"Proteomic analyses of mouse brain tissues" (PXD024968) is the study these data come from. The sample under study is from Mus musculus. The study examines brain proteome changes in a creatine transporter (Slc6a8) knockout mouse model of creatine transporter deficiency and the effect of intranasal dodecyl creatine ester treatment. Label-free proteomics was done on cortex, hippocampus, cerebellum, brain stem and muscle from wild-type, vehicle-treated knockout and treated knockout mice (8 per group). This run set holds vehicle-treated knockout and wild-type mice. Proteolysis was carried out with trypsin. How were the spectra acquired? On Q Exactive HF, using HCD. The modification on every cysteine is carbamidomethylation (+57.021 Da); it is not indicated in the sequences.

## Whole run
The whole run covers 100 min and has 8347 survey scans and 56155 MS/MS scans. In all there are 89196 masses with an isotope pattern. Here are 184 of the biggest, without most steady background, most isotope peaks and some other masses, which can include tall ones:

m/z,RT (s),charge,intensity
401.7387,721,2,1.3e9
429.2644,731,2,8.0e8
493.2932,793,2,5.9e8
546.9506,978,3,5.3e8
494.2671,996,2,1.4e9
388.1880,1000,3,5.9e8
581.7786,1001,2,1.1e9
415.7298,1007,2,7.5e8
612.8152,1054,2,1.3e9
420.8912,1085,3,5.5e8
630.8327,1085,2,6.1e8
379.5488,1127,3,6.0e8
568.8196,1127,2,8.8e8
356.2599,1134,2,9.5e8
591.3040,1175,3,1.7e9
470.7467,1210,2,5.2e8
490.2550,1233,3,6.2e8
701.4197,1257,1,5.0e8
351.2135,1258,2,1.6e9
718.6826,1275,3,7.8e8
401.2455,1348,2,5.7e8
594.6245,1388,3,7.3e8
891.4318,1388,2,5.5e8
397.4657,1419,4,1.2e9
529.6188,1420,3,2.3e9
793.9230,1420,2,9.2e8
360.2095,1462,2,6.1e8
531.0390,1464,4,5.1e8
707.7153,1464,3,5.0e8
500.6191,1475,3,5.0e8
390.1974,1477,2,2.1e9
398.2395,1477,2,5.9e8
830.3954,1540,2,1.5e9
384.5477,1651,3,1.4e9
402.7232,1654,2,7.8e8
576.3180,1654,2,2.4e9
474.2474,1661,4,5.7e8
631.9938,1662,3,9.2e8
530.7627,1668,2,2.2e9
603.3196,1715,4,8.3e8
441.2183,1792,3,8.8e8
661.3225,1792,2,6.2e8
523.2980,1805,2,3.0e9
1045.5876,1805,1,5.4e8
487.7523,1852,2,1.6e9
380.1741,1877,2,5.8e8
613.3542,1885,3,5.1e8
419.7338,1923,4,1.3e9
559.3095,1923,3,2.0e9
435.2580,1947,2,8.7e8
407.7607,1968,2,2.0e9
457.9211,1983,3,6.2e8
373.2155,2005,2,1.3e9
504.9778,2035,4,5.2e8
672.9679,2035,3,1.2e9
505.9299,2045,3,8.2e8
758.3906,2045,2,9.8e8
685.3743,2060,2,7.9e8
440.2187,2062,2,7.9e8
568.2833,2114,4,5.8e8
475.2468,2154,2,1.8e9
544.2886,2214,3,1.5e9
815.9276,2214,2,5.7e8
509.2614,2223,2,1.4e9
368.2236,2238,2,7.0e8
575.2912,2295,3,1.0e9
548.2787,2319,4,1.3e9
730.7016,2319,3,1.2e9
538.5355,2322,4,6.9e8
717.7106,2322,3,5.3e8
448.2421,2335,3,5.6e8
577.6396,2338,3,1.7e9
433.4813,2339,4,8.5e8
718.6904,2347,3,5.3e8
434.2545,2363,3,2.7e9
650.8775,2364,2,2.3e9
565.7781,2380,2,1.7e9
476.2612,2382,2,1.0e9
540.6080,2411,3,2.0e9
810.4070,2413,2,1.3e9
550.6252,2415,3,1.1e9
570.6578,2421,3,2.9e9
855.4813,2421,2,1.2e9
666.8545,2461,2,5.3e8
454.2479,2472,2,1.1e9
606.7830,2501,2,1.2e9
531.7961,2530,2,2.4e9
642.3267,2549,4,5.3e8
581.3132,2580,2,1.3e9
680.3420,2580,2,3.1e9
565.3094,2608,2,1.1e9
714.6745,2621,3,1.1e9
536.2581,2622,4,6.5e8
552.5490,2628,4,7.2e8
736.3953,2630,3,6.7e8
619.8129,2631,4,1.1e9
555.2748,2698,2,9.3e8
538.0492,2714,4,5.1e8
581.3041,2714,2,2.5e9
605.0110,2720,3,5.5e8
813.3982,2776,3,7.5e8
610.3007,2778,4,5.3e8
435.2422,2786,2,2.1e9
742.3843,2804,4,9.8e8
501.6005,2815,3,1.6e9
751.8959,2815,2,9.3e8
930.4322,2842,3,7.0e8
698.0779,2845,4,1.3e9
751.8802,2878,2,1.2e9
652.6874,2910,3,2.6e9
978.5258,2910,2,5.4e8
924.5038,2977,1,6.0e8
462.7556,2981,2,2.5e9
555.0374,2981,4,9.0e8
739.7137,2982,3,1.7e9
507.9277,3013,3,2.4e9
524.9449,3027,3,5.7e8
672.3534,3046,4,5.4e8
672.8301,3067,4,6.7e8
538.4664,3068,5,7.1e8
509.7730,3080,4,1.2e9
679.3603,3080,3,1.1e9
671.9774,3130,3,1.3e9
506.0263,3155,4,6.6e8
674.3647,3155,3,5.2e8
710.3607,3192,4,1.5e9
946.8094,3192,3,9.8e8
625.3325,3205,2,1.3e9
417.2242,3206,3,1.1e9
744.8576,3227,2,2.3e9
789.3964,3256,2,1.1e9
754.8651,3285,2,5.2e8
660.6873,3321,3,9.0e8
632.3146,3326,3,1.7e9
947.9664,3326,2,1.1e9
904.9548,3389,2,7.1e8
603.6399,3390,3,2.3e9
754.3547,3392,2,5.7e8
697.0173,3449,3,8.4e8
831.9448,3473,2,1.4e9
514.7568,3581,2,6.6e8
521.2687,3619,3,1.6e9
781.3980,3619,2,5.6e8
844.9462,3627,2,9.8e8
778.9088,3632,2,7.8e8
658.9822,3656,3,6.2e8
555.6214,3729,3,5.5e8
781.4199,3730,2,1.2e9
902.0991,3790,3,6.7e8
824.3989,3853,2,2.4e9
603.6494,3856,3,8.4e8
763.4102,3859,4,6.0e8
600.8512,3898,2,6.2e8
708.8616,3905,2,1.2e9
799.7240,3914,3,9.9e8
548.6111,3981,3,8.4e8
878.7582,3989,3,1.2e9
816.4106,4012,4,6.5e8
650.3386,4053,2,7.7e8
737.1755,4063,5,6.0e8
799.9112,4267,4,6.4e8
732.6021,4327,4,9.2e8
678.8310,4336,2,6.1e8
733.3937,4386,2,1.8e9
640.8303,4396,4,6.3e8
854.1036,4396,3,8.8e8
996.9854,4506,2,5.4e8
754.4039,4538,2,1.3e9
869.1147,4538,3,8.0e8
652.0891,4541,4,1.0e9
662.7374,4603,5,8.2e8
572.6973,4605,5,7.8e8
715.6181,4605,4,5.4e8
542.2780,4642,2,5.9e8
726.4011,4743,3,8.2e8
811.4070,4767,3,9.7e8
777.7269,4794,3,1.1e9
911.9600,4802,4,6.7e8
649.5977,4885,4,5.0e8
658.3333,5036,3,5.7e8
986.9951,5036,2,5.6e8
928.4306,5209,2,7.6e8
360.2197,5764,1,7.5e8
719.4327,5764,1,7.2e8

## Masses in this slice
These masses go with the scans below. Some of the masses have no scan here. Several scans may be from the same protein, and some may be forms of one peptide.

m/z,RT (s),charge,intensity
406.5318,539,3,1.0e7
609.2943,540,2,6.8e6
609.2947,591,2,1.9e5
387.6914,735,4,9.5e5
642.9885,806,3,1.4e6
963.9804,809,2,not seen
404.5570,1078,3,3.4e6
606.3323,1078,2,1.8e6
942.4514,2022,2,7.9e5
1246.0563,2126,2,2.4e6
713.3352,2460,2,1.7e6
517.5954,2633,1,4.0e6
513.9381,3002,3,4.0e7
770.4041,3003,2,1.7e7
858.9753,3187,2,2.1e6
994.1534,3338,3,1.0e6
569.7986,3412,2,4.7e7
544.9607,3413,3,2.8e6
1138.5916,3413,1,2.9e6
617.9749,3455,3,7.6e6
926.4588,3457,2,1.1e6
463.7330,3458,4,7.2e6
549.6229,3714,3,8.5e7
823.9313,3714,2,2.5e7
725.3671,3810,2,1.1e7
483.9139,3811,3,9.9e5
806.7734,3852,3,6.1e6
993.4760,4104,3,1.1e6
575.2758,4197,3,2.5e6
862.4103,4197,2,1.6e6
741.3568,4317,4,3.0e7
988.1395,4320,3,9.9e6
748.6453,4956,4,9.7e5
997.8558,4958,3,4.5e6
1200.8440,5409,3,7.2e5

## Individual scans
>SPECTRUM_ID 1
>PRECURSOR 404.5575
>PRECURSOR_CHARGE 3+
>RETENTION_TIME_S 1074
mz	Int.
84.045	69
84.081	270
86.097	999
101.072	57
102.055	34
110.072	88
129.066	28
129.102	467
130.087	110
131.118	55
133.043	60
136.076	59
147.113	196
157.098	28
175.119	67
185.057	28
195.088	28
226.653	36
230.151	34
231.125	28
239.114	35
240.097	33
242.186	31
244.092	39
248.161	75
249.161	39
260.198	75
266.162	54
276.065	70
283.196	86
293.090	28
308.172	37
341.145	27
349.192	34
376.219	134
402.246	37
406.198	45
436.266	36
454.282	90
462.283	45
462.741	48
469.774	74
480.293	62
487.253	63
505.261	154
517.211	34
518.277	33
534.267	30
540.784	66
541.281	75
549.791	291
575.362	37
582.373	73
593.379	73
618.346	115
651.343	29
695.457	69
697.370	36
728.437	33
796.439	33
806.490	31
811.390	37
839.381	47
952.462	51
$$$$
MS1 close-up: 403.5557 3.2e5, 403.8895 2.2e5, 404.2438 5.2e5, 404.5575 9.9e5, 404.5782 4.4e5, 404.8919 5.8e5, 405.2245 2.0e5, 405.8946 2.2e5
Proposed peptides: {"ICDQLKGHLK": "very high, 99%"}
Source protein: Glycerol-3-phosphate dehydrogenase [NAD(+)], cytoplasmic (Gpd1, P13707)
Peak labels: 84.045 immonium Q-NH3 | 84.081 immonium K-NH3 | 86.097 immonium L/I | 101.072 immonium Q | 110.072 immonium H | 129.102 y1-H2O | 130.087 y1-NH3 | 133.043 immonium C(cam) | 147.113 y1 | 195.088 int. GH | 242.186 y2-H2O | 244.092 int. DQ | 260.198 y2 | 276.065 int. CD | 308.172 int. GHL | 436.266 y4-H2O | 454.282 y4 | 469.774 y8 2+ | 517.211 b4 | 540.784 y9-H2O 2+ | 541.281 y9-NH3 2+ | 549.791 y9 2+ | 582.373 y5 | 695.457 y6 | 806.490 y7-NH3 | 952.462 b8
Apparently also in the isolation window: KHTLIIEGATK, 3+, precursor 404.24. Ions: 248.161 y2 | 266.162 b2 | 376.219 y4 | 480.293 b4 | 505.261 y5 | 593.379 b5 | 618.346 y6

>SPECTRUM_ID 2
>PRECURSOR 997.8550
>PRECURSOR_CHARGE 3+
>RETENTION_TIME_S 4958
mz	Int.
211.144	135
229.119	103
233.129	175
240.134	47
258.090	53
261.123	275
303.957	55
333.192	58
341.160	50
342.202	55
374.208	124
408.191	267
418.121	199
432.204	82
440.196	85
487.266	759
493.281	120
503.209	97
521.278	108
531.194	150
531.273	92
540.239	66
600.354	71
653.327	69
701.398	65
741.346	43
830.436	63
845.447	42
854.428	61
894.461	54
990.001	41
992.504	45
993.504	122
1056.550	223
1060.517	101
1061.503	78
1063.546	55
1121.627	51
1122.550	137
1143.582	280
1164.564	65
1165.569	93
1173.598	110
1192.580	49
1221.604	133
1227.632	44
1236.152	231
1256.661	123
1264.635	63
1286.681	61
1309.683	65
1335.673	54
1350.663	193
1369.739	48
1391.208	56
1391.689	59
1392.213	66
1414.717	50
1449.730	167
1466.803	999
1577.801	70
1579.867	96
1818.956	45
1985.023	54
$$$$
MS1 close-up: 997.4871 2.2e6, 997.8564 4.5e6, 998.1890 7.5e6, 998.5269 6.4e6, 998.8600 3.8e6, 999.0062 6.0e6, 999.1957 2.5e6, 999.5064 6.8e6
Proposed peptides: {"IPYFPANQEILQKVEVEYETLPGWK": "very high, 99%"}
Source protein: Adenylosuccinate synthetase isozyme 1 (Adss1, P28650)
Peak labels: 211.144 b2 | 229.119 int. VE | 233.129 int. PY-CO | 261.123 int. PY | 333.192 y2 | 341.160 int. PGW | 342.202 y6-H2O 2+ | 374.208 b3 | 408.191 int. PYF | 487.266 y4 | 493.281 a4 | 521.278 b4 | 540.239 int. PANQE | 600.354 y5 | 653.327 int. PANQEI | 701.398 y6 | 830.436 y7 | 993.504 y8 | 1060.517 b9 | 1122.550 y9 | 1143.582 y19-NH3 2+ | 1173.598 b10 | 1221.604 y10 | 1227.632 y21-NH3 2+ | 1236.152 y21 2+ | 1286.681 b11 | 1309.683 y22 2+ | 1350.663 y11 | 1391.208 y23 2+ | 1414.717 b12 | 1449.730 y12 | 1577.801 y13 | 1818.956 y15

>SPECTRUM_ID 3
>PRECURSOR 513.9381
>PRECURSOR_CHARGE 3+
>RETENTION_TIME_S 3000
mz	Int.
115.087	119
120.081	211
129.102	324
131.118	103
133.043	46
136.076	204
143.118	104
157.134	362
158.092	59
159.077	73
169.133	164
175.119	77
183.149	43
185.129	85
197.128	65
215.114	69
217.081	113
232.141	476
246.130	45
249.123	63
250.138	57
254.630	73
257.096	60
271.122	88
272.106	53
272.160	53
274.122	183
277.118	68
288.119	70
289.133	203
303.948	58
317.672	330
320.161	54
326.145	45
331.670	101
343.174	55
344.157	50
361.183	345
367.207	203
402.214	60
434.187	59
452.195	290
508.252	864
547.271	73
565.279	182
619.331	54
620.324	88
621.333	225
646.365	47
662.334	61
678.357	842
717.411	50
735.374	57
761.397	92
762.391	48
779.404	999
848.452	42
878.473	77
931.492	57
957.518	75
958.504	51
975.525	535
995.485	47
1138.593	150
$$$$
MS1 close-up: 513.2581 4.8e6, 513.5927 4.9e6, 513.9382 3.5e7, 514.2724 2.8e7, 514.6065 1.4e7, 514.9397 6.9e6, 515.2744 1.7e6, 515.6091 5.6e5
Proposed peptides: {"ICKYPVTGLFEGR": "very high, 99%"}
Source protein: Myomesin 2 (Myom2, Q14BI5)
Peak labels: 120.081 immonium F | 133.043 immonium C(cam) | 136.076 immonium Y | 158.092 y1-NH3 | 159.077 int. TG | 169.133 int. PV-CO | 175.119 y1 | 197.128 int. PV | 215.114 y2-NH3 | 232.141 y2 | 246.130 a2 | 249.123 int. FE-CO | 254.630 y4 2+ | 272.160 int. TGL | 274.122 b2 | 277.118 int. FE | 289.133 int. CK | 331.670 b5 2+ | 343.174 y3-H2O | 344.157 y3-NH3 | 361.183 y3 | 402.214 b3 | 452.195 int. CKY | 508.252 y4 | 547.271 b4-H2O | 565.279 b4 | 621.333 y5 | 662.334 b5 | 678.357 y6 | 761.397 b6 | 779.404 y7 | 878.473 y8 | 957.518 y9-H2O | 958.504 y9-NH3 | 975.525 y9 | 1138.593 y10

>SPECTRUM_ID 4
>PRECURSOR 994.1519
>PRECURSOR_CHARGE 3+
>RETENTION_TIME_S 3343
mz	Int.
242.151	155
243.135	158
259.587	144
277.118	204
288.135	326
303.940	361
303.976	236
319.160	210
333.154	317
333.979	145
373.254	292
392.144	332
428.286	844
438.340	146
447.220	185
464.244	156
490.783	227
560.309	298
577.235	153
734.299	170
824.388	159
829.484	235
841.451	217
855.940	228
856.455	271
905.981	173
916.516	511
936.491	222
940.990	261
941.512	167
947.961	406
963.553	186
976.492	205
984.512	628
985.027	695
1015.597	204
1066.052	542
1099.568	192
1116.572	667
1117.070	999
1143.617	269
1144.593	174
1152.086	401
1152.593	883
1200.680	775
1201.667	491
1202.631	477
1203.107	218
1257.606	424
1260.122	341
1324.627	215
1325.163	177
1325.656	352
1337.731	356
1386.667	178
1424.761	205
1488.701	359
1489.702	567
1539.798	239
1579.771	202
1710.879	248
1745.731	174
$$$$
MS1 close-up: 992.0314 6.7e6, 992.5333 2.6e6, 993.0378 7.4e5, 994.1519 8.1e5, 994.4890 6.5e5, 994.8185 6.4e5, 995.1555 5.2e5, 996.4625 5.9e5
Proposed peptides: {"ANFEDTATYSAVATNSHGQVSTNAAVVVR": "very high, 99%"}
Source protein: Myomesin 2 (Myom2, Q14BI5)
Peak labels: 242.151 int. AVA | 333.154 b3 | 373.254 y3 | 392.144 int. FED | 577.235 b5 | 829.484 y8 | 855.940 y17 2+ | 916.516 y9 | 940.990 y19 2+ | 984.512 y20 2+ | 1015.597 y10 | 1066.052 y21 2+ | 1116.572 y22 2+ | 1117.070 y22 2+ isotope | 1152.086 y23 2+ | 1152.593 y23 2+ isotope | 1200.680 y12 | 1202.631 y24 2+ | 1260.122 y25 2+ | 1324.627 y26 2+ | 1337.731 y13 | 1424.761 y14 | 1710.879 y17

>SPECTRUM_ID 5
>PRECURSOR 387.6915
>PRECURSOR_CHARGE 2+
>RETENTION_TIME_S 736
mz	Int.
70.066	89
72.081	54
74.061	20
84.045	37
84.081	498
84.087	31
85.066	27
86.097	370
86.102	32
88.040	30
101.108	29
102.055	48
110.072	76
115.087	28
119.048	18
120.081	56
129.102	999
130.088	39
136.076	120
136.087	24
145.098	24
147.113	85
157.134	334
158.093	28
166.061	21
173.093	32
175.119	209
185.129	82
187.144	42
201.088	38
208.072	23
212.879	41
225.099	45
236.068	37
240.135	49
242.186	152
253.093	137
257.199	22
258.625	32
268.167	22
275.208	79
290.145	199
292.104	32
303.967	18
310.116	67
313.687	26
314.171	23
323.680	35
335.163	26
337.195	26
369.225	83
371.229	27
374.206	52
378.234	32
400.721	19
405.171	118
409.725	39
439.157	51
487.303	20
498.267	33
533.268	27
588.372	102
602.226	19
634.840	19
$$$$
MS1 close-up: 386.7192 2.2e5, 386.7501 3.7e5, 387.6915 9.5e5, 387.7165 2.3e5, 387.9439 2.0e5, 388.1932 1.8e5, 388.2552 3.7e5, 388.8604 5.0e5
Proposed peptides: {"KPSGDDR": "very low, 25%"}
Source protein: Interleukin-1 receptor-associated kinase 4 (Irak4, Q8R4K2), if the peptide is right
Peak labels: 70.066 immonium P | 84.081 immonium K-NH3 | 88.040 immonium D | 101.108 a1 | 158.093 y1-NH3 | 175.119 y1 | 290.145 y2 | 405.171 y3

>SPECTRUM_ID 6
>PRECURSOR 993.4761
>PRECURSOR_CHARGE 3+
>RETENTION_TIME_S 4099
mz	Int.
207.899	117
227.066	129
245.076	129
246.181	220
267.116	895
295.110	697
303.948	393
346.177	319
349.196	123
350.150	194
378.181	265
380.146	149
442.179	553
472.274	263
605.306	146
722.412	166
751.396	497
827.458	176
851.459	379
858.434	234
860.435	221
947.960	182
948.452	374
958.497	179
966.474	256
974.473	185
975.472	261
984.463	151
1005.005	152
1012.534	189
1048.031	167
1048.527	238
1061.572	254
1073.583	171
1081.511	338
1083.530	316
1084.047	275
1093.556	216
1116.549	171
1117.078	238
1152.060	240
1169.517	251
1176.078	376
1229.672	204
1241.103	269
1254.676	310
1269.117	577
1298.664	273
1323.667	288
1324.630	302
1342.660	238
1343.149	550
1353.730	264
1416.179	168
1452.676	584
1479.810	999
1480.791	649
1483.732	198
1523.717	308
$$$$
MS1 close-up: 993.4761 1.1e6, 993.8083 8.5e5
Proposed peptides: {"M[Oxidation]FFGEGQASLSFSHLNKDDEGLYTLR": "very high, 99%"}
Source protein: Myomesin 2 (Myom2, Q14BI5)
Peak labels: 267.116 a2 | 295.110 b2 | 378.181 b3-CH4SO | 442.179 b3 | 605.306 y10 2+ | 722.412 y6 | 851.459 y7 | 947.960 y16 2+ | 966.474 y8 | 1048.031 y18 2+ | 1048.527 y18 2+ isotope | 1081.511 y9 | 1083.530 y19 2+ | 1176.078 y21 2+ | 1269.117 y23 2+ | 1323.667 y11 | 1342.660 y24 2+ | 1416.179 y25 2+

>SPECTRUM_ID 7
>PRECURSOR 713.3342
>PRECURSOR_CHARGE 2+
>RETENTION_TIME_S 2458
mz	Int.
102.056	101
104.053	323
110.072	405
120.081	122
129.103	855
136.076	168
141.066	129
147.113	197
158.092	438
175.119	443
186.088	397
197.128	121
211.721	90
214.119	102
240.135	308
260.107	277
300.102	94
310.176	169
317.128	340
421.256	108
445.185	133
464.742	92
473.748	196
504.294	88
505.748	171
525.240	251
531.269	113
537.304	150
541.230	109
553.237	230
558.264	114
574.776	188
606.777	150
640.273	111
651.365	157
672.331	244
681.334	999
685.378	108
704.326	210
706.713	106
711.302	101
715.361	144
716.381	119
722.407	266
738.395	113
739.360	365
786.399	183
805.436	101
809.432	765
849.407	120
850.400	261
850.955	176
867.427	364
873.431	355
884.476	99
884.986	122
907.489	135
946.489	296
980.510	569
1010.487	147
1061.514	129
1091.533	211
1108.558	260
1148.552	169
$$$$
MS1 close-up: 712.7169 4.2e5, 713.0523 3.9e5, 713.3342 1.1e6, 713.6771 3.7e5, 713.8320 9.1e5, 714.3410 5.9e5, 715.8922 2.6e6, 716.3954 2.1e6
Proposed peptides: {"GGVSDHSAFM[Oxidation]FVR": "very high, 99%"}
Source protein: Myomesin 2 (Myom2, Q14BI5)
Peak labels: 104.053 immonium M | 110.072 immonium H | 120.081 immonium F | 158.092 y1-NH3 | 175.119 y1 | 214.119 b3 | 421.256 y3 | 473.748 y8-CH4SO 2+ | 504.294 y4-CH4SO | 505.748 y8 2+ | 525.240 a6 | 553.237 b6 | 574.776 y10-CH4SO 2+ | 606.777 y10 2+ | 640.273 b7 | 651.365 y5-CH4SO | 681.334 precursor-CH4SO 2+ | 704.326 precursor-H2O 2+ | 711.302 b8 | 715.361 y5 | 786.399 y6 | 809.432 y7-CH4SO | 873.431 y7 | 946.489 y8-CH4SO | 1010.487 y8 | 1061.514 y9-CH4SO | 1148.552 y10-CH4SO
Apparently also in the isolation window: NAMQIQSDNLYK, 2+, precursor 712.85. Ions: 147.113 y1 | 186.088 b2 | 310.176 y2 | 317.128 b3 | 445.185 b4 | 537.304 y4 | 739.360 y6 | 867.427 y7 | 980.510 y8 | 1108.558 y9

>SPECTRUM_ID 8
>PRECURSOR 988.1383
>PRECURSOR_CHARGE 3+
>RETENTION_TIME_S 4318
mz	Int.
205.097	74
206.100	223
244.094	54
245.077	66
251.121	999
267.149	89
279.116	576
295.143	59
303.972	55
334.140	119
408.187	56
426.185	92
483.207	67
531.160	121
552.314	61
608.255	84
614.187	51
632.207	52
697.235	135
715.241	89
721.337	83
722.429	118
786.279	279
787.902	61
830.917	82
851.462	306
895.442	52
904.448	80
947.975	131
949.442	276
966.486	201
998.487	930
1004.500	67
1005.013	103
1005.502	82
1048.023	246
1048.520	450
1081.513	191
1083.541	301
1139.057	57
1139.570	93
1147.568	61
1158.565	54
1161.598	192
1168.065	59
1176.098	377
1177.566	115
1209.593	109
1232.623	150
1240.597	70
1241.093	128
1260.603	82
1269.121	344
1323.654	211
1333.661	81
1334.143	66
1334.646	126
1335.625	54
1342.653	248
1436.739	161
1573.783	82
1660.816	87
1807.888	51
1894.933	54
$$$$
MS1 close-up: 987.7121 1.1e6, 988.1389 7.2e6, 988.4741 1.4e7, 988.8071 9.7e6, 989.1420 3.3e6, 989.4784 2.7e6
Relative to scan 6, this peptide measures about 16.01 Da lighter. Shared peaks include scan 6's y9, y11, y16 2+, y18 2+, y19 2+, y21 2+, y23 2+ and y24 2+.
Proposed peptides: {"MFFGEGQASLSFSHLNKDDEGLYTLR": "very high, 99%"}
Source protein: Myomesin 2 (Myom2, Q14BI5)
Peak labels: 205.097 int. FG | 244.094 int. GEG | 245.077 int. DE | 251.121 a2 | 267.149 int. FF-CO | 279.116 b2 | 295.143 int. FF | 334.140 int. FGE | 426.185 b3 | 483.207 b4 | 552.314 y4 | 722.429 y6 | 830.917 y14 2+ | 851.462 y7 | 895.442 y15-H2O 2+ | 904.448 y15 2+ | 947.975 y16 2+ | 966.486 y8 | 1004.500 y17 2+ | 1048.023 y18 2+ | 1048.520 y18 2+ isotope | 1081.513 y9 | 1083.541 y19 2+ | 1139.057 y20-NH3 2+ | 1147.568 y20 2+ | 1176.098 y21 2+ | 1209.593 y10 | 1240.597 y22 2+ | 1241.093 y22 2+ isotope | 1260.603 y23-NH3 2+ | 1269.121 y23 2+ | 1323.654 y11 | 1333.661 y24-H2O 2+ | 1334.143 y24-NH3 2+ | 1334.646 y24-NH3 2+ isotope | 1342.653 y24 2+ | 1436.739 y12 | 1573.783 y13 | 1660.816 y14 | 1807.888 y15 | 1894.933 y16

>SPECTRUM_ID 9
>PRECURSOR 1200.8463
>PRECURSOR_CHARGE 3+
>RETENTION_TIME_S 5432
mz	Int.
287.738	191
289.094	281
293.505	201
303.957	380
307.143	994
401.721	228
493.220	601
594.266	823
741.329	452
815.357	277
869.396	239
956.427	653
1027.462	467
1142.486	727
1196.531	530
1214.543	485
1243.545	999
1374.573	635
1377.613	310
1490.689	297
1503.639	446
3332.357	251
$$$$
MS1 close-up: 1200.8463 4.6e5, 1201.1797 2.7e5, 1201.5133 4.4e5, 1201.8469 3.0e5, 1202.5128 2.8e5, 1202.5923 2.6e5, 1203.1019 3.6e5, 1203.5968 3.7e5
Proposed peptides: {"EISAGVDEEGNIYLGFDCQEMTDASQFTWCK": "high, 90%"}
Source protein: Myomesin 2 (Myom2, Q14BI5)
Peak labels: 289.094 int. CQ | 307.143 y2 | 493.220 y3 | 594.266 y4 | 741.329 y5 | 869.396 y6 | 956.427 y7 | 1027.462 y8 | 1142.486 y9 | 1196.531 b12-H2O | 1214.543 b12 | 1243.545 y10 | 1374.573 y11 | 1377.613 b13 | 1490.689 b14 | 1503.639 y12

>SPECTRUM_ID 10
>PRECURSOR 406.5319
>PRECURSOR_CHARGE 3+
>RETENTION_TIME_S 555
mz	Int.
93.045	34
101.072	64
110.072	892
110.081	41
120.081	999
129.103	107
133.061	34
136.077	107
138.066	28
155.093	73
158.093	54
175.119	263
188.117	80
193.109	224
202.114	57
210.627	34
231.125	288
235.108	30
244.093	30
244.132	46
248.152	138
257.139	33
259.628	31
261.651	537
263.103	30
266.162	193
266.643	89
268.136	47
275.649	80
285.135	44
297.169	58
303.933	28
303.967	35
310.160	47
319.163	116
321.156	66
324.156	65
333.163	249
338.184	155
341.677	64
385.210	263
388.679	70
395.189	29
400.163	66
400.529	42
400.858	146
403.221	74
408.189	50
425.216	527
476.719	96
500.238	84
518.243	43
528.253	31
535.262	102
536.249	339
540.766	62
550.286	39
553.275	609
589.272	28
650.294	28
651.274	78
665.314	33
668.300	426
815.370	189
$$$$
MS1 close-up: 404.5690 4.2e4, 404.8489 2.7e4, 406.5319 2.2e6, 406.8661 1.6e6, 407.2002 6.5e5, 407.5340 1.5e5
Proposed peptides: {"HKHFDQSYR": "very high, 99%"}
Source protein: Myomesin 2 (Myom2, Q14BI5)
Peak labels: 101.072 immonium Q | 110.072 immonium H | 120.081 immonium F | 136.077 immonium Y | 158.093 y1-NH3 | 175.119 y1 | 193.109 b3-H2O 2+ | 202.114 b3 2+ | 235.108 int. FD-CO | 244.093 int. DQ | 248.152 b2-H2O | 257.139 int. HF-CO | 263.103 int. FD | 266.162 b2 | 266.643 b4-H2O 2+ | 268.136 y4-H2O 2+ | 275.649 b4 2+ | 285.135 int. HF | 321.156 y2-NH3 | 324.156 b5-H2O 2+ | 333.163 b5 2+ | 338.184 y2 | 385.210 b3-H2O | 388.679 b6-NH3 2+ | 400.163 int. HFD | 400.529 precursor-H2O 3+ | 400.858 precursor-NH3 3+ | 403.221 b3 | 408.189 y6 2+ | 425.216 y3 | 476.719 y7 2+ | 535.262 y4-H2O | 536.249 y4-NH3 | 540.766 y8 2+ | 550.286 b4 | 553.275 y4 | 650.294 y5-H2O | 651.274 y5-NH3 | 665.314 b5 | 668.300 y5 | 815.370 y6

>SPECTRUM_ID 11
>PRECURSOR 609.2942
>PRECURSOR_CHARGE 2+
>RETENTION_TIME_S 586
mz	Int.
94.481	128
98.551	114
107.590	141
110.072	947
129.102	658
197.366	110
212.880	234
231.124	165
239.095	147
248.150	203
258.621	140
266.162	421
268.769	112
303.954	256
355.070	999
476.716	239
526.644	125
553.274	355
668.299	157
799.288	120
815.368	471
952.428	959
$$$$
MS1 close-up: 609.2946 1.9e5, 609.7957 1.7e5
The same neutral mass as scan 10, at another charge. The peaks in common include that scan's b2, y4, y5, y6 and y7 2+.
Proposed peptides: {"HKHFDQSYR": "very high, 99%"}
Source protein: Myomesin 2 (Myom2, Q14BI5)
Peak labels: 110.072 immonium H | 248.150 b2-H2O | 266.162 b2 | 476.716 y7 2+ | 553.274 y4 | 668.299 y5 | 815.368 y6 | 952.428 y7

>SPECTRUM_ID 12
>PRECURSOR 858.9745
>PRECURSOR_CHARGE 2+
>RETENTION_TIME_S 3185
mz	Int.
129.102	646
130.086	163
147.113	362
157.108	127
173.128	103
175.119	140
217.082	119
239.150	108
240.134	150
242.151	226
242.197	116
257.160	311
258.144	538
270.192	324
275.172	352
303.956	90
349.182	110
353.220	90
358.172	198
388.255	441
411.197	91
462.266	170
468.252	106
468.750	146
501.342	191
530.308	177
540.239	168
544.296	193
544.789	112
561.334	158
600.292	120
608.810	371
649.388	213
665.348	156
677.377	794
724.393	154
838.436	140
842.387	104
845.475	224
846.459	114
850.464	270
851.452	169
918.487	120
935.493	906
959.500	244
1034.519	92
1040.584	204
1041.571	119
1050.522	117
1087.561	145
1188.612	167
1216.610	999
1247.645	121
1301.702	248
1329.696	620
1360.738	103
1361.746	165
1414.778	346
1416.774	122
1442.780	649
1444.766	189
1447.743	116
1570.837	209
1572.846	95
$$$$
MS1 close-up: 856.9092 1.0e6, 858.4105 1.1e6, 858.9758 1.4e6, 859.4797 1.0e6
Proposed peptides: {"RIPYFPANQEILQK": "very high, 99%"}
Source protein: Adenylosuccinate synthetase isozyme 1 (Adss1, P28650)
Peak labels: 129.102 y1-H2O | 130.086 y1-NH3 | 147.113 y1 | 242.151 int. LQ | 242.197 a2 | 257.160 y2-H2O | 258.144 y2-NH3 | 270.192 b2 | 275.172 y2 | 388.255 y3 | 411.197 int. PANQ | 501.342 y4 | 530.308 b4 | 540.239 int. PANQE | 600.292 b10-NH3 2+ | 608.810 b10 2+ | 665.348 b11 2+ | 677.377 b5 | 845.475 b7 | 850.464 precursor-NH3 2+ | 959.500 b8 | 1040.584 y9 | 1087.561 b9 | 1188.612 a10 | 1216.610 b10 | 1301.702 a11 | 1329.696 b11 | 1414.778 a12 | 1442.780 b12 | 1570.837 b13

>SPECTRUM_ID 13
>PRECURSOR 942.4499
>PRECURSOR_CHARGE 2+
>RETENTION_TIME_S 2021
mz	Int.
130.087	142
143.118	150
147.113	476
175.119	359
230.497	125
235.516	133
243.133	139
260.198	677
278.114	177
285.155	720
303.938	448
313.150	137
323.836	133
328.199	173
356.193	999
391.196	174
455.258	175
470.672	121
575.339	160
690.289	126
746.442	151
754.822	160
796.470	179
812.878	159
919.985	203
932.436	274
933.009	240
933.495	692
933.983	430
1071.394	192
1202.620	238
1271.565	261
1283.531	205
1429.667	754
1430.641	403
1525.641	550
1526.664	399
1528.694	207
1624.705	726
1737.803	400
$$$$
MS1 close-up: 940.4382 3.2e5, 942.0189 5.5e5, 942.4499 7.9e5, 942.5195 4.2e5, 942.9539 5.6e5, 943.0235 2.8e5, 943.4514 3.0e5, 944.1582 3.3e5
Proposed peptides: {"AVNAVGTSENSQESEVIK with a sodium ion in place of a proton (+21.982 Da); the site is not settled": "low, 40%"}
Source protein: Myomesin 2 (Myom2, Q14BI5), if the peptide is right
Peak labels: 130.087 y1-NH3 | 143.118 a2 | 147.113 y1 | 260.198 y2 | 285.155 b3 | 328.199 a4 | 356.193 b4 | 455.258 b5 | 575.339 y5 | 1271.565 y11 | 1429.667 y13 | 1525.641 b15 | 1528.694 y14 | 1624.705 b16 | 1737.803 b17

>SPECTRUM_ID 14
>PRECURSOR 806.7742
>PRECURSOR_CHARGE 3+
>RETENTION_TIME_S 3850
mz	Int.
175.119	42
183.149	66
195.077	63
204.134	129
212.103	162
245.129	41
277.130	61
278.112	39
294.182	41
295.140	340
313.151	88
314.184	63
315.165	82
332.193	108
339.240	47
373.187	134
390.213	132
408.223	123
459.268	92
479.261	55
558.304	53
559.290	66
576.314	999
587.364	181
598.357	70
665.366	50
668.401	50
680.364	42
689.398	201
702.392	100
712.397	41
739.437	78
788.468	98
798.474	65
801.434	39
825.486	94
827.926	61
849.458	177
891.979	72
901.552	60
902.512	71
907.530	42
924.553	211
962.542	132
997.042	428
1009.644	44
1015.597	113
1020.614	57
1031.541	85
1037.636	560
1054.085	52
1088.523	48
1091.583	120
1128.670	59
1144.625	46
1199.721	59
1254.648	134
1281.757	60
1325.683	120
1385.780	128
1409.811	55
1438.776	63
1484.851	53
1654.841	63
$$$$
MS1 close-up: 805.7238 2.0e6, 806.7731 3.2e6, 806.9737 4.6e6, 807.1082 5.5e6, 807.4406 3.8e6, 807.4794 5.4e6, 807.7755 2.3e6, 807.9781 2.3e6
Proposed peptides: {"NPTIPLKSELAYEIFDKGQVR": "very high, 99%"}
Source protein: Myomesin 2 (Myom2, Q14BI5)
Peak labels: 175.119 y1 | 195.077 b2-NH3 | 212.103 b2 | 294.182 y5 2+ | 295.140 b3-H2O | 313.151 b3 | 314.184 int. KGQ | 339.240 int. PLK | 408.223 b4-H2O | 459.268 y4 | 587.364 y5 | 668.401 int. PLKSEL | 702.392 y6 | 827.926 y14 2+ | 849.458 y7 | 891.979 y15 2+ | 962.542 y8 | 997.042 y17 2+ | 1091.583 y9 | 1254.648 y10 | 1325.683 y11 | 1438.776 y12 | 1654.841 y14

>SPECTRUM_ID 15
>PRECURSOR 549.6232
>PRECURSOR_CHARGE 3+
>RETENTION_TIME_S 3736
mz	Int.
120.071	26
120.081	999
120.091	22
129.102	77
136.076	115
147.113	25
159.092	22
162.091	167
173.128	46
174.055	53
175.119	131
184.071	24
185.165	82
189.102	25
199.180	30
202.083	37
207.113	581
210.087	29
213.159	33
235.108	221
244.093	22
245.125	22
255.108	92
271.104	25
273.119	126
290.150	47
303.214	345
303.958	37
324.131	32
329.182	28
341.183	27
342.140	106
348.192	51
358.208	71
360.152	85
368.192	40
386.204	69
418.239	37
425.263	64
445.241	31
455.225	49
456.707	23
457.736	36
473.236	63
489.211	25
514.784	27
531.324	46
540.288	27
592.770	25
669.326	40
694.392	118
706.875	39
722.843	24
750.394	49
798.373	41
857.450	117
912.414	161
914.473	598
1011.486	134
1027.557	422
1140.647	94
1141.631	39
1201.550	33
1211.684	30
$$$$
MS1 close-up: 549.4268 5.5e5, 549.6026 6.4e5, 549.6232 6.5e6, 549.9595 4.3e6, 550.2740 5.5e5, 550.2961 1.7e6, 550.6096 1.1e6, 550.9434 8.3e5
Proposed peptides: {"FSGGSAIIGYYLDKR": "very high, 99%"}
Source protein: Myomesin 2 (Myom2, Q14BI5)
Peak labels: 120.081 immonium F | 136.076 immonium Y | 175.119 y1 | 184.071 int. SGG-H2O | 202.083 int. SGG | 207.113 a2 | 235.108 b2 | 273.119 int. GGSA | 303.214 y2 | 329.182 int. GSAI | 418.239 y3 | 457.736 y7 2+ | 489.211 b6-H2O | 531.324 y4 | 694.392 y5 | 706.875 y13 2+ | 750.394 y14 2+ | 857.450 y6 | 914.473 y7 | 1027.557 y8 | 1140.647 y9 | 1211.684 y10

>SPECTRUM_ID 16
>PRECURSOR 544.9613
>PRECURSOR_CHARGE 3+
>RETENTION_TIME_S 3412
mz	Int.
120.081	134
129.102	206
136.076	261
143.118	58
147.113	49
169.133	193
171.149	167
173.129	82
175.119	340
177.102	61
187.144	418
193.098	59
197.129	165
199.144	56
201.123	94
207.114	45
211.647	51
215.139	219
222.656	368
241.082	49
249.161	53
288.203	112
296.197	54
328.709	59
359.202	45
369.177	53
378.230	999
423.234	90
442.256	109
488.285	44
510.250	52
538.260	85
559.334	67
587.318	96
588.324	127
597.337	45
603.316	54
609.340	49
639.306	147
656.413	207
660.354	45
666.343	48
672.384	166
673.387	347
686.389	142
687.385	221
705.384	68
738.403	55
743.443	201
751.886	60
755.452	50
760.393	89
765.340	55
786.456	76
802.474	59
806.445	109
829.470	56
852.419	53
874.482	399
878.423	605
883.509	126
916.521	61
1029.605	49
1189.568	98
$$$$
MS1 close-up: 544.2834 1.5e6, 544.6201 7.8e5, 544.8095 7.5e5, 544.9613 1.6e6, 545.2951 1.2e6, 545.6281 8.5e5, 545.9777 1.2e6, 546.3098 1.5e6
Proposed peptides: {"ISDAVAALDPVDLRR, carrying a sodium ion in place of a proton (+21.982 Da) at an undetermined site": "low, 40%"}
Source protein: Myomesin 2 (Myom2, Q14BI5), if the peptide is right
Peak labels: 173.129 a2 | 175.119 y1 | 201.123 b2 | 222.656 y3 2+ | 369.177 b4-H2O | 378.230 y6 2+ | 559.334 y4 | 751.886 y14-NH3 2+ | 755.452 y6 | 760.393 y14 2+ | 878.423 b9 | 1189.568 b12

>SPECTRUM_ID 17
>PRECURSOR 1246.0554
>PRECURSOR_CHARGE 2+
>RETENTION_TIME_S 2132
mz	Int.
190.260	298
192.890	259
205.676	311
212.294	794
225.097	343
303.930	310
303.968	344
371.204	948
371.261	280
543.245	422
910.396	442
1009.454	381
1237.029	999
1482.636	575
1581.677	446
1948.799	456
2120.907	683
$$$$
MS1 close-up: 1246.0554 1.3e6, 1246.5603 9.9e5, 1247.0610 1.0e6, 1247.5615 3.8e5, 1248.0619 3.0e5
Proposed peptides: {"AYEEIADEERFEVHTEGDHSK": "low, 60%"}
Source protein: Myomesin 2 (Myom2, Q14BI5), if the peptide is right
Peak labels: 225.097 int. HS | 371.204 y3 | 543.245 y5 | 910.396 y8 | 1009.454 y9 | 1237.029 precursor-H2O 2+ | 1482.636 b12 | 1581.677 b13 | 2120.907 b18

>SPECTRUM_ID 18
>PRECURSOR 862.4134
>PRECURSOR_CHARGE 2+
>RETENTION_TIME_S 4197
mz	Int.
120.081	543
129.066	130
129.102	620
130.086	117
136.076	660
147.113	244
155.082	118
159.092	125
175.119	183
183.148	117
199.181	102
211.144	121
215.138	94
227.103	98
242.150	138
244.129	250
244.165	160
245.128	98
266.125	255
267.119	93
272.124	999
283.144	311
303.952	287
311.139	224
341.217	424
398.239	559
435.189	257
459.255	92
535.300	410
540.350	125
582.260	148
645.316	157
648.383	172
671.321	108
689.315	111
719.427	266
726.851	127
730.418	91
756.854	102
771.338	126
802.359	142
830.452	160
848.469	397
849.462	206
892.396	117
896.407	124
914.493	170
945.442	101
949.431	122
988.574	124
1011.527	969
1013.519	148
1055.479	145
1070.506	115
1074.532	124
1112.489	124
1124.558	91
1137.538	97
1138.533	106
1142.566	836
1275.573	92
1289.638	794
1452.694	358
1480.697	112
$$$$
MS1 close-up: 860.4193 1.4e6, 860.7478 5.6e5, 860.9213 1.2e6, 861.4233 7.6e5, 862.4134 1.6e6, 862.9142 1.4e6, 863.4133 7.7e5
Proposed peptides: {"DGVYFMYEALHGPPK": "very high, 99%"}
Source protein: Adenylosuccinate synthetase isozyme 1 (Adss1, P28650)
Peak labels: 120.081 immonium F | 129.102 y1-H2O | 130.086 y1-NH3 | 136.076 immonium Y | 147.113 y1 | 155.082 int. GP | 244.129 a3 | 244.165 y2 | 272.124 b3 | 283.144 int. YF-CO | 311.139 int. YF | 341.217 y3 | 398.239 y4 | 435.189 b4 | 535.300 y5 | 582.260 b5 | 645.316 y11 2+ | 648.383 y6 | 719.427 y7 | 726.851 y12 2+ | 830.452 y8-H2O | 848.469 y8 | 1011.527 y9 | 1124.558 y10-H2O | 1142.566 y10 | 1289.638 y11 | 1452.694 y12

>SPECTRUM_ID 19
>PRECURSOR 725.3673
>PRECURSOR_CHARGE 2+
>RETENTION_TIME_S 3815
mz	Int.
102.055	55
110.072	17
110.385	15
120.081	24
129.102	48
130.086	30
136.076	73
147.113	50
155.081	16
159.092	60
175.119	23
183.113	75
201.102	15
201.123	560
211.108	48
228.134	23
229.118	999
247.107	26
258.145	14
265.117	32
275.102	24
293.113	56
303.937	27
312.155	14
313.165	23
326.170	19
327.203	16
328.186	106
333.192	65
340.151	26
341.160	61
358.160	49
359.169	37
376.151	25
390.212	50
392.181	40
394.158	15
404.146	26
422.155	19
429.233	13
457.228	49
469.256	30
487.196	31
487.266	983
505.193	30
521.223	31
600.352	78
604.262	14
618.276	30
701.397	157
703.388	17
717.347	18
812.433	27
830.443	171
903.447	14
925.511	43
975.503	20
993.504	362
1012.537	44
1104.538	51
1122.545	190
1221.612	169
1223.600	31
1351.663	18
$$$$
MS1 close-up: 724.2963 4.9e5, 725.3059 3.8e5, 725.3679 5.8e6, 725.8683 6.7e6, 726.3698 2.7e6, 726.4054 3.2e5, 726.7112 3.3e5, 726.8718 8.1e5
Against scan 2, the neutral mass is about 1541.82 Da lighter. Recurring here: that scan's y2, y4, y5, y6, y7, y8, y9 and y10.
Proposed peptides: {"VEVEYETLPGWK": "very high, 99%"}
Source protein: Adenylosuccinate synthetase isozyme 1 (Adss1, P28650)
Peak labels: 102.055 immonium E | 129.102 y1-H2O | 130.086 y1-NH3 | 136.076 immonium Y | 147.113 y1 | 155.081 int. PG | 159.092 immonium W | 201.123 a2 | 211.108 b2-H2O | 229.118 b2 | 265.117 int. EY-CO | 275.102 int. EY-H2O | 293.113 int. EY | 328.186 b3 | 333.192 y2 | 340.151 int. EVE-H2O | 341.160 int. PGW | 358.160 int. EVE | 376.151 int. YET-H2O | 390.212 y3 | 392.181 int. VEY | 394.158 int. YET | 404.146 int. EYE-H2O | 422.155 int. EYE | 429.233 a4 | 457.228 b4 | 469.256 y4-H2O | 487.266 y4 | 521.223 int. EVEY | 600.352 y5 | 701.397 y6 | 812.433 y7-H2O | 830.443 y7 | 993.504 y8 | 1104.538 y9-H2O | 1122.545 y9 | 1221.612 y10

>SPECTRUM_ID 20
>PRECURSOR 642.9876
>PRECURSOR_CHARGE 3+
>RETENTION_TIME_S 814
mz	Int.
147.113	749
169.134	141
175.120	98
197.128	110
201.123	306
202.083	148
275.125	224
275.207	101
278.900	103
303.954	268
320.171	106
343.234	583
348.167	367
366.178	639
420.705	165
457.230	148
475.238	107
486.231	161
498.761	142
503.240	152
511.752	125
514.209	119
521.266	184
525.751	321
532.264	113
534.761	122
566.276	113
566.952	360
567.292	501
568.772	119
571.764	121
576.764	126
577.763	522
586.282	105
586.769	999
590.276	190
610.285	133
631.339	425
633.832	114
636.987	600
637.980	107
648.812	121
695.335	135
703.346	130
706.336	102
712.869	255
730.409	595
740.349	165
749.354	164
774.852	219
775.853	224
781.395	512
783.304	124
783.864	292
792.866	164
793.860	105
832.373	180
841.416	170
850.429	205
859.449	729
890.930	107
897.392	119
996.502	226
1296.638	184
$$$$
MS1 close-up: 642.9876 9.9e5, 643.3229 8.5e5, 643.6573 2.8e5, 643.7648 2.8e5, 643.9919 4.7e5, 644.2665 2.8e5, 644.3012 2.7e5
Proposed peptides: {"EVHHKNWHEVNSSPVK": "very high, 99%"}
Source protein: Myomesin 2 (Myom2, Q14BI5)
Peak labels: 147.113 y1 | 169.134 int. PV-CO | 197.128 int. PV | 201.123 a2 | 202.083 int. NS | 275.125 int. HH | 343.234 y3 | 348.167 b3-H2O | 366.178 b3 | 457.230 b7-H2O 2+ | 475.238 a4 | 498.761 y9 2+ | 503.240 b4 | 521.266 y13 3+ | 525.751 b8-H2O 2+ | 534.761 b8 2+ | 566.952 y14 3+ | 590.276 b9-H2O 2+ | 631.339 b5 | 636.987 precursor-H2O 3+ | 648.812 b10 2+ | 712.869 y12 2+ | 730.409 y7 | 740.349 b12-H2O 2+ | 749.354 b12 2+ | 781.395 y13 2+ | 783.864 b13-H2O 2+ | 792.866 b13 2+ | 841.416 y14-NH3 2+ | 859.449 y8 | 890.930 b15 2+ | 996.502 y9 | 1296.638 b10

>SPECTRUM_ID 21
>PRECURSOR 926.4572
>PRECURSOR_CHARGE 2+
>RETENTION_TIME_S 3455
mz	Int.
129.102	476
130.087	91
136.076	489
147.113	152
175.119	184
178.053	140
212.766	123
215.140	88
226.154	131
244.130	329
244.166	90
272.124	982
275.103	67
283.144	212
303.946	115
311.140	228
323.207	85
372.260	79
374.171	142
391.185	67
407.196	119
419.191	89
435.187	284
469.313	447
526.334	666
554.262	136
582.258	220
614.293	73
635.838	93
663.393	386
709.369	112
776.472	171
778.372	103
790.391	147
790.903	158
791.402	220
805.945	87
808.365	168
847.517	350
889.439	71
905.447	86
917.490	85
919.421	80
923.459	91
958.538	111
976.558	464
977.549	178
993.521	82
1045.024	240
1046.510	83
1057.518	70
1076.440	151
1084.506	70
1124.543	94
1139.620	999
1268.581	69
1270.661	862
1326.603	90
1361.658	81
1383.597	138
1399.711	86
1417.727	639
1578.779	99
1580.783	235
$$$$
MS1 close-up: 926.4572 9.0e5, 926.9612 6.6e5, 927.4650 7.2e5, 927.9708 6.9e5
Against scan 18, the neutral mass is about 128.09 Da heavier. Recurring here: scan 18's b3, b4, b5 and y1. Shifted by that mass: that scan's y2 to 372.260 (y3 here), y3 to 469.313 (y4 here), y4 to 526.334 (y5 here), y5 to 663.393 (y6 here), y6 to 776.472 (y7 here).
Proposed peptides: {"DGVYFMYEALHGPPKK": "very high, 99%"}
Source protein: Adenylosuccinate synthetase isozyme 1 (Adss1, P28650)
Peak labels: 129.102 y1-H2O | 130.087 y1-NH3 | 136.076 immonium Y | 147.113 y1 | 226.154 int. PK | 244.130 a3 | 272.124 b3 | 283.144 int. YF-CO | 311.140 int. YF | 323.207 int. PPK | 372.260 y3 | 435.187 b4 | 469.313 y4 | 526.334 y5 | 554.262 a5 | 582.258 b5 | 635.838 y11 2+ | 663.393 y6 | 709.369 y12 2+ | 776.472 y7 | 790.903 y13 2+ | 791.402 y13 2+ isotope | 847.517 y8 | 958.538 y9-H2O | 976.558 y9 | 1076.440 b9 | 1139.620 y10 | 1270.661 y11 | 1383.597 b12 | 1399.711 y12-H2O | 1417.727 y12 | 1580.783 y13

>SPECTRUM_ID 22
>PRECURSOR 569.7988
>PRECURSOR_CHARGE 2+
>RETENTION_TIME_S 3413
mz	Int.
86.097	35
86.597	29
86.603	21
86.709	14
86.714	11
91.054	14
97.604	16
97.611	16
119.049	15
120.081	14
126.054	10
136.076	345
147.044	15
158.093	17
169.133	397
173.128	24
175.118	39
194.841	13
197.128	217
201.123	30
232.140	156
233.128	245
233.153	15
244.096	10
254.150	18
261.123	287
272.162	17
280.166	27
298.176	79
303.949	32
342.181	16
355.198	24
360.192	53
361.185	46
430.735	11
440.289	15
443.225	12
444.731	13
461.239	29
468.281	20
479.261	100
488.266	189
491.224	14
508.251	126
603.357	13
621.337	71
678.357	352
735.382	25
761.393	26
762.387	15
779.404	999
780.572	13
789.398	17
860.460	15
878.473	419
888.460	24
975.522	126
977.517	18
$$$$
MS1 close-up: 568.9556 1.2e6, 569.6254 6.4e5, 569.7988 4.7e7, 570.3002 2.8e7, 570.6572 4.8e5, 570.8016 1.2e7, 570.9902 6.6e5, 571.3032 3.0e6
Relative to scan 3, the neutral mass is about 401.21 Da lighter. The peaks in common include scan 3's y2, y3, y4, y5, y6, y7, y8 and y9. Shifted by that mass: scan 3's b5 to 261.123 (b2 here), b6 to 360.192 (b3 here).
Proposed peptides: {"YPVTGLFEGR": "very high, 99%"}
Source protein: Myomesin 2 (Myom2, Q14BI5)
Peak labels: 86.097 immonium L/I | 120.081 immonium F | 136.076 immonium Y | 158.093 y1-NH3 | 169.133 int. PV-CO | 173.128 int. VT-CO | 175.118 y1 | 197.128 int. PV | 201.123 int. VT | 232.140 y2 | 233.128 a2 | 254.150 int. TGL-H2O | 261.123 b2 | 272.162 int. TGL | 280.166 int. PVT-H2O | 298.176 int. PVT | 342.181 b3-H2O | 355.198 int. PVTG | 360.192 b3 | 361.185 y3 | 430.735 y8-H2O 2+ | 443.225 b4-H2O | 461.239 b4 | 468.281 int. PVTGL | 479.261 y9-H2O 2+ | 488.266 y9 2+ | 491.224 y4-NH3 | 508.251 y4 | 621.337 y5 | 678.357 y6 | 761.393 y7-H2O | 779.404 y7 | 860.460 y8-H2O | 878.473 y8 | 975.522 y9

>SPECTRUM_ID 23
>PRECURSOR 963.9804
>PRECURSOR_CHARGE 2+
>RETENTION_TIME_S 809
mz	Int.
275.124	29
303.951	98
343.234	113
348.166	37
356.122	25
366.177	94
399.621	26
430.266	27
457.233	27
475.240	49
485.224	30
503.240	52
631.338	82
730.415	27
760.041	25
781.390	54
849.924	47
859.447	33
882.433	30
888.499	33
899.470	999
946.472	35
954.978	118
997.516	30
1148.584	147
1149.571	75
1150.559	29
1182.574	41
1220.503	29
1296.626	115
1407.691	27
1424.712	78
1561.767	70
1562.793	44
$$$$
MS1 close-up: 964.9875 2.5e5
Same neutral mass as scan 20, at another charge and at about the same time. Recurring here: that scan's b3, b4, b5, b10, y3, y7, y8 and y13 2+.
Proposed peptides: {"EVHHKNWHEVNSSPVK": "very high, 99%"}
Source protein: Myomesin 2 (Myom2, Q14BI5)
Peak labels: 275.124 int. HH | 343.234 y3 | 348.166 b3-H2O | 366.177 b3 | 430.266 y4 | 475.240 a4 | 485.224 b4-H2O | 503.240 b4 | 631.338 b5 | 730.415 y7 | 781.390 y13 2+ | 849.924 y14 2+ | 859.447 y8 | 882.433 b15-NH3 2+ | 899.470 y15 2+ | 954.978 precursor-H2O 2+ | 1182.574 y10 | 1296.626 b10 | 1407.691 y12-NH3 | 1424.712 y12 | 1561.767 y13

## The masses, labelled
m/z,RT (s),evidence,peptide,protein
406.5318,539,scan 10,HKHFDQSYR,Myom2
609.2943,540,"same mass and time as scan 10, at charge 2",HKHFDQSYR,Myom2
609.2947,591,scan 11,HKHFDQSYR,Myom2
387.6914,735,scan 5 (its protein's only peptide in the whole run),KPSGDDR (only a guess),"Irak4, if the peptide is right (rests on one peptide)"
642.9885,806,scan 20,EVHHKNWHEVNSSPVK,Myom2
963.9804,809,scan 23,EVHHKNWHEVNSSPVK,Myom2
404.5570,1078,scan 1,ICDQLKGHLK,Gpd1
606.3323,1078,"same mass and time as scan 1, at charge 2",ICDQLKGHLK,Gpd1
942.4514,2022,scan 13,"AVNAVGTSENSQESEVIK, carrying a sodium ion in place of a proton (+21.982 Da) at an undetermined site (only a guess)","Myom2, if the peptide is right"
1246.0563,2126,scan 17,AYEEIADEERFEVHTEGDHSK (uncertain),"Myom2, if the peptide is right"
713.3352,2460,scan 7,GGVSDHSAFM[Oxidation]FVR,Myom2
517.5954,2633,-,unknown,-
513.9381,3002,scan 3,ICKYPVTGLFEGR,Myom2
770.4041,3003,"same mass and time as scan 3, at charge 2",ICKYPVTGLFEGR,Myom2
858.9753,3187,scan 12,RIPYFPANQEILQK,Adss1
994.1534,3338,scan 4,ANFEDTATYSAVATNSHGQVSTNAAVVVR,Myom2
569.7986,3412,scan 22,YPVTGLFEGR,Myom2
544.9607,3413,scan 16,"ISDAVAALDPVDLRR and a sodium ion in place of a proton (+21.982 Da), position not fixed by the fragments (only a guess)","Myom2, if the peptide is right"
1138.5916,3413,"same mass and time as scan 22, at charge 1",YPVTGLFEGR,Myom2
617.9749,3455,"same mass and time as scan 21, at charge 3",DGVYFMYEALHGPPKK,Adss1
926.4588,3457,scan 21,DGVYFMYEALHGPPKK,Adss1
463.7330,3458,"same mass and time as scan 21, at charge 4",DGVYFMYEALHGPPKK,Adss1
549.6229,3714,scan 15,FSGGSAIIGYYLDKR,Myom2
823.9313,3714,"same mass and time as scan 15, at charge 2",FSGGSAIIGYYLDKR,Myom2
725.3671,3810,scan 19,VEVEYETLPGWK,Adss1
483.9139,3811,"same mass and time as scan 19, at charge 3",VEVEYETLPGWK,Adss1
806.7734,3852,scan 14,NPTIPLKSELAYEIFDKGQVR,Myom2
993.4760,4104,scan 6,M[Oxidation]FFGEGQASLSFSHLNKDDEGLYTLR,Myom2
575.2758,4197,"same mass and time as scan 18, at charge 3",DGVYFMYEALHGPPK,Adss1
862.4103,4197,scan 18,DGVYFMYEALHGPPK,Adss1
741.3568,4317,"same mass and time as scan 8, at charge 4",MFFGEGQASLSFSHLNKDDEGLYTLR,Myom2
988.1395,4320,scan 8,MFFGEGQASLSFSHLNKDDEGLYTLR,Myom2
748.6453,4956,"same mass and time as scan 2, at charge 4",IPYFPANQEILQKVEVEYETLPGWK,Adss1
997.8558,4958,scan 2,IPYFPANQEILQKVEVEYETLPGWK,Adss1
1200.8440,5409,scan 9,EISAGVDEEGNIYLGFDCQEMTDASQFTWCK,Myom2

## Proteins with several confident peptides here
- Scans 2, 12, 18, 19 and 21: 5 peptides of Adenylosuccinate synthetase isozyme 1 (Adss1, P28650). These scans cover residues 234-249 and 385-410 of its 457 residues.
- Scans 3, 4, 6, 7, 8, 9, 10, 11, 14, 15, 20, 22 and 23: 10 peptides of Myomesin 2 (Myom2, Q14BI5). These scans cover residues 13-21, 219-247, 331-356, 361-373, 439-451, 736-766, 915-945 and 1013-1033 of its 1463 residues. Scans 13, 16 and 17 may belong here too.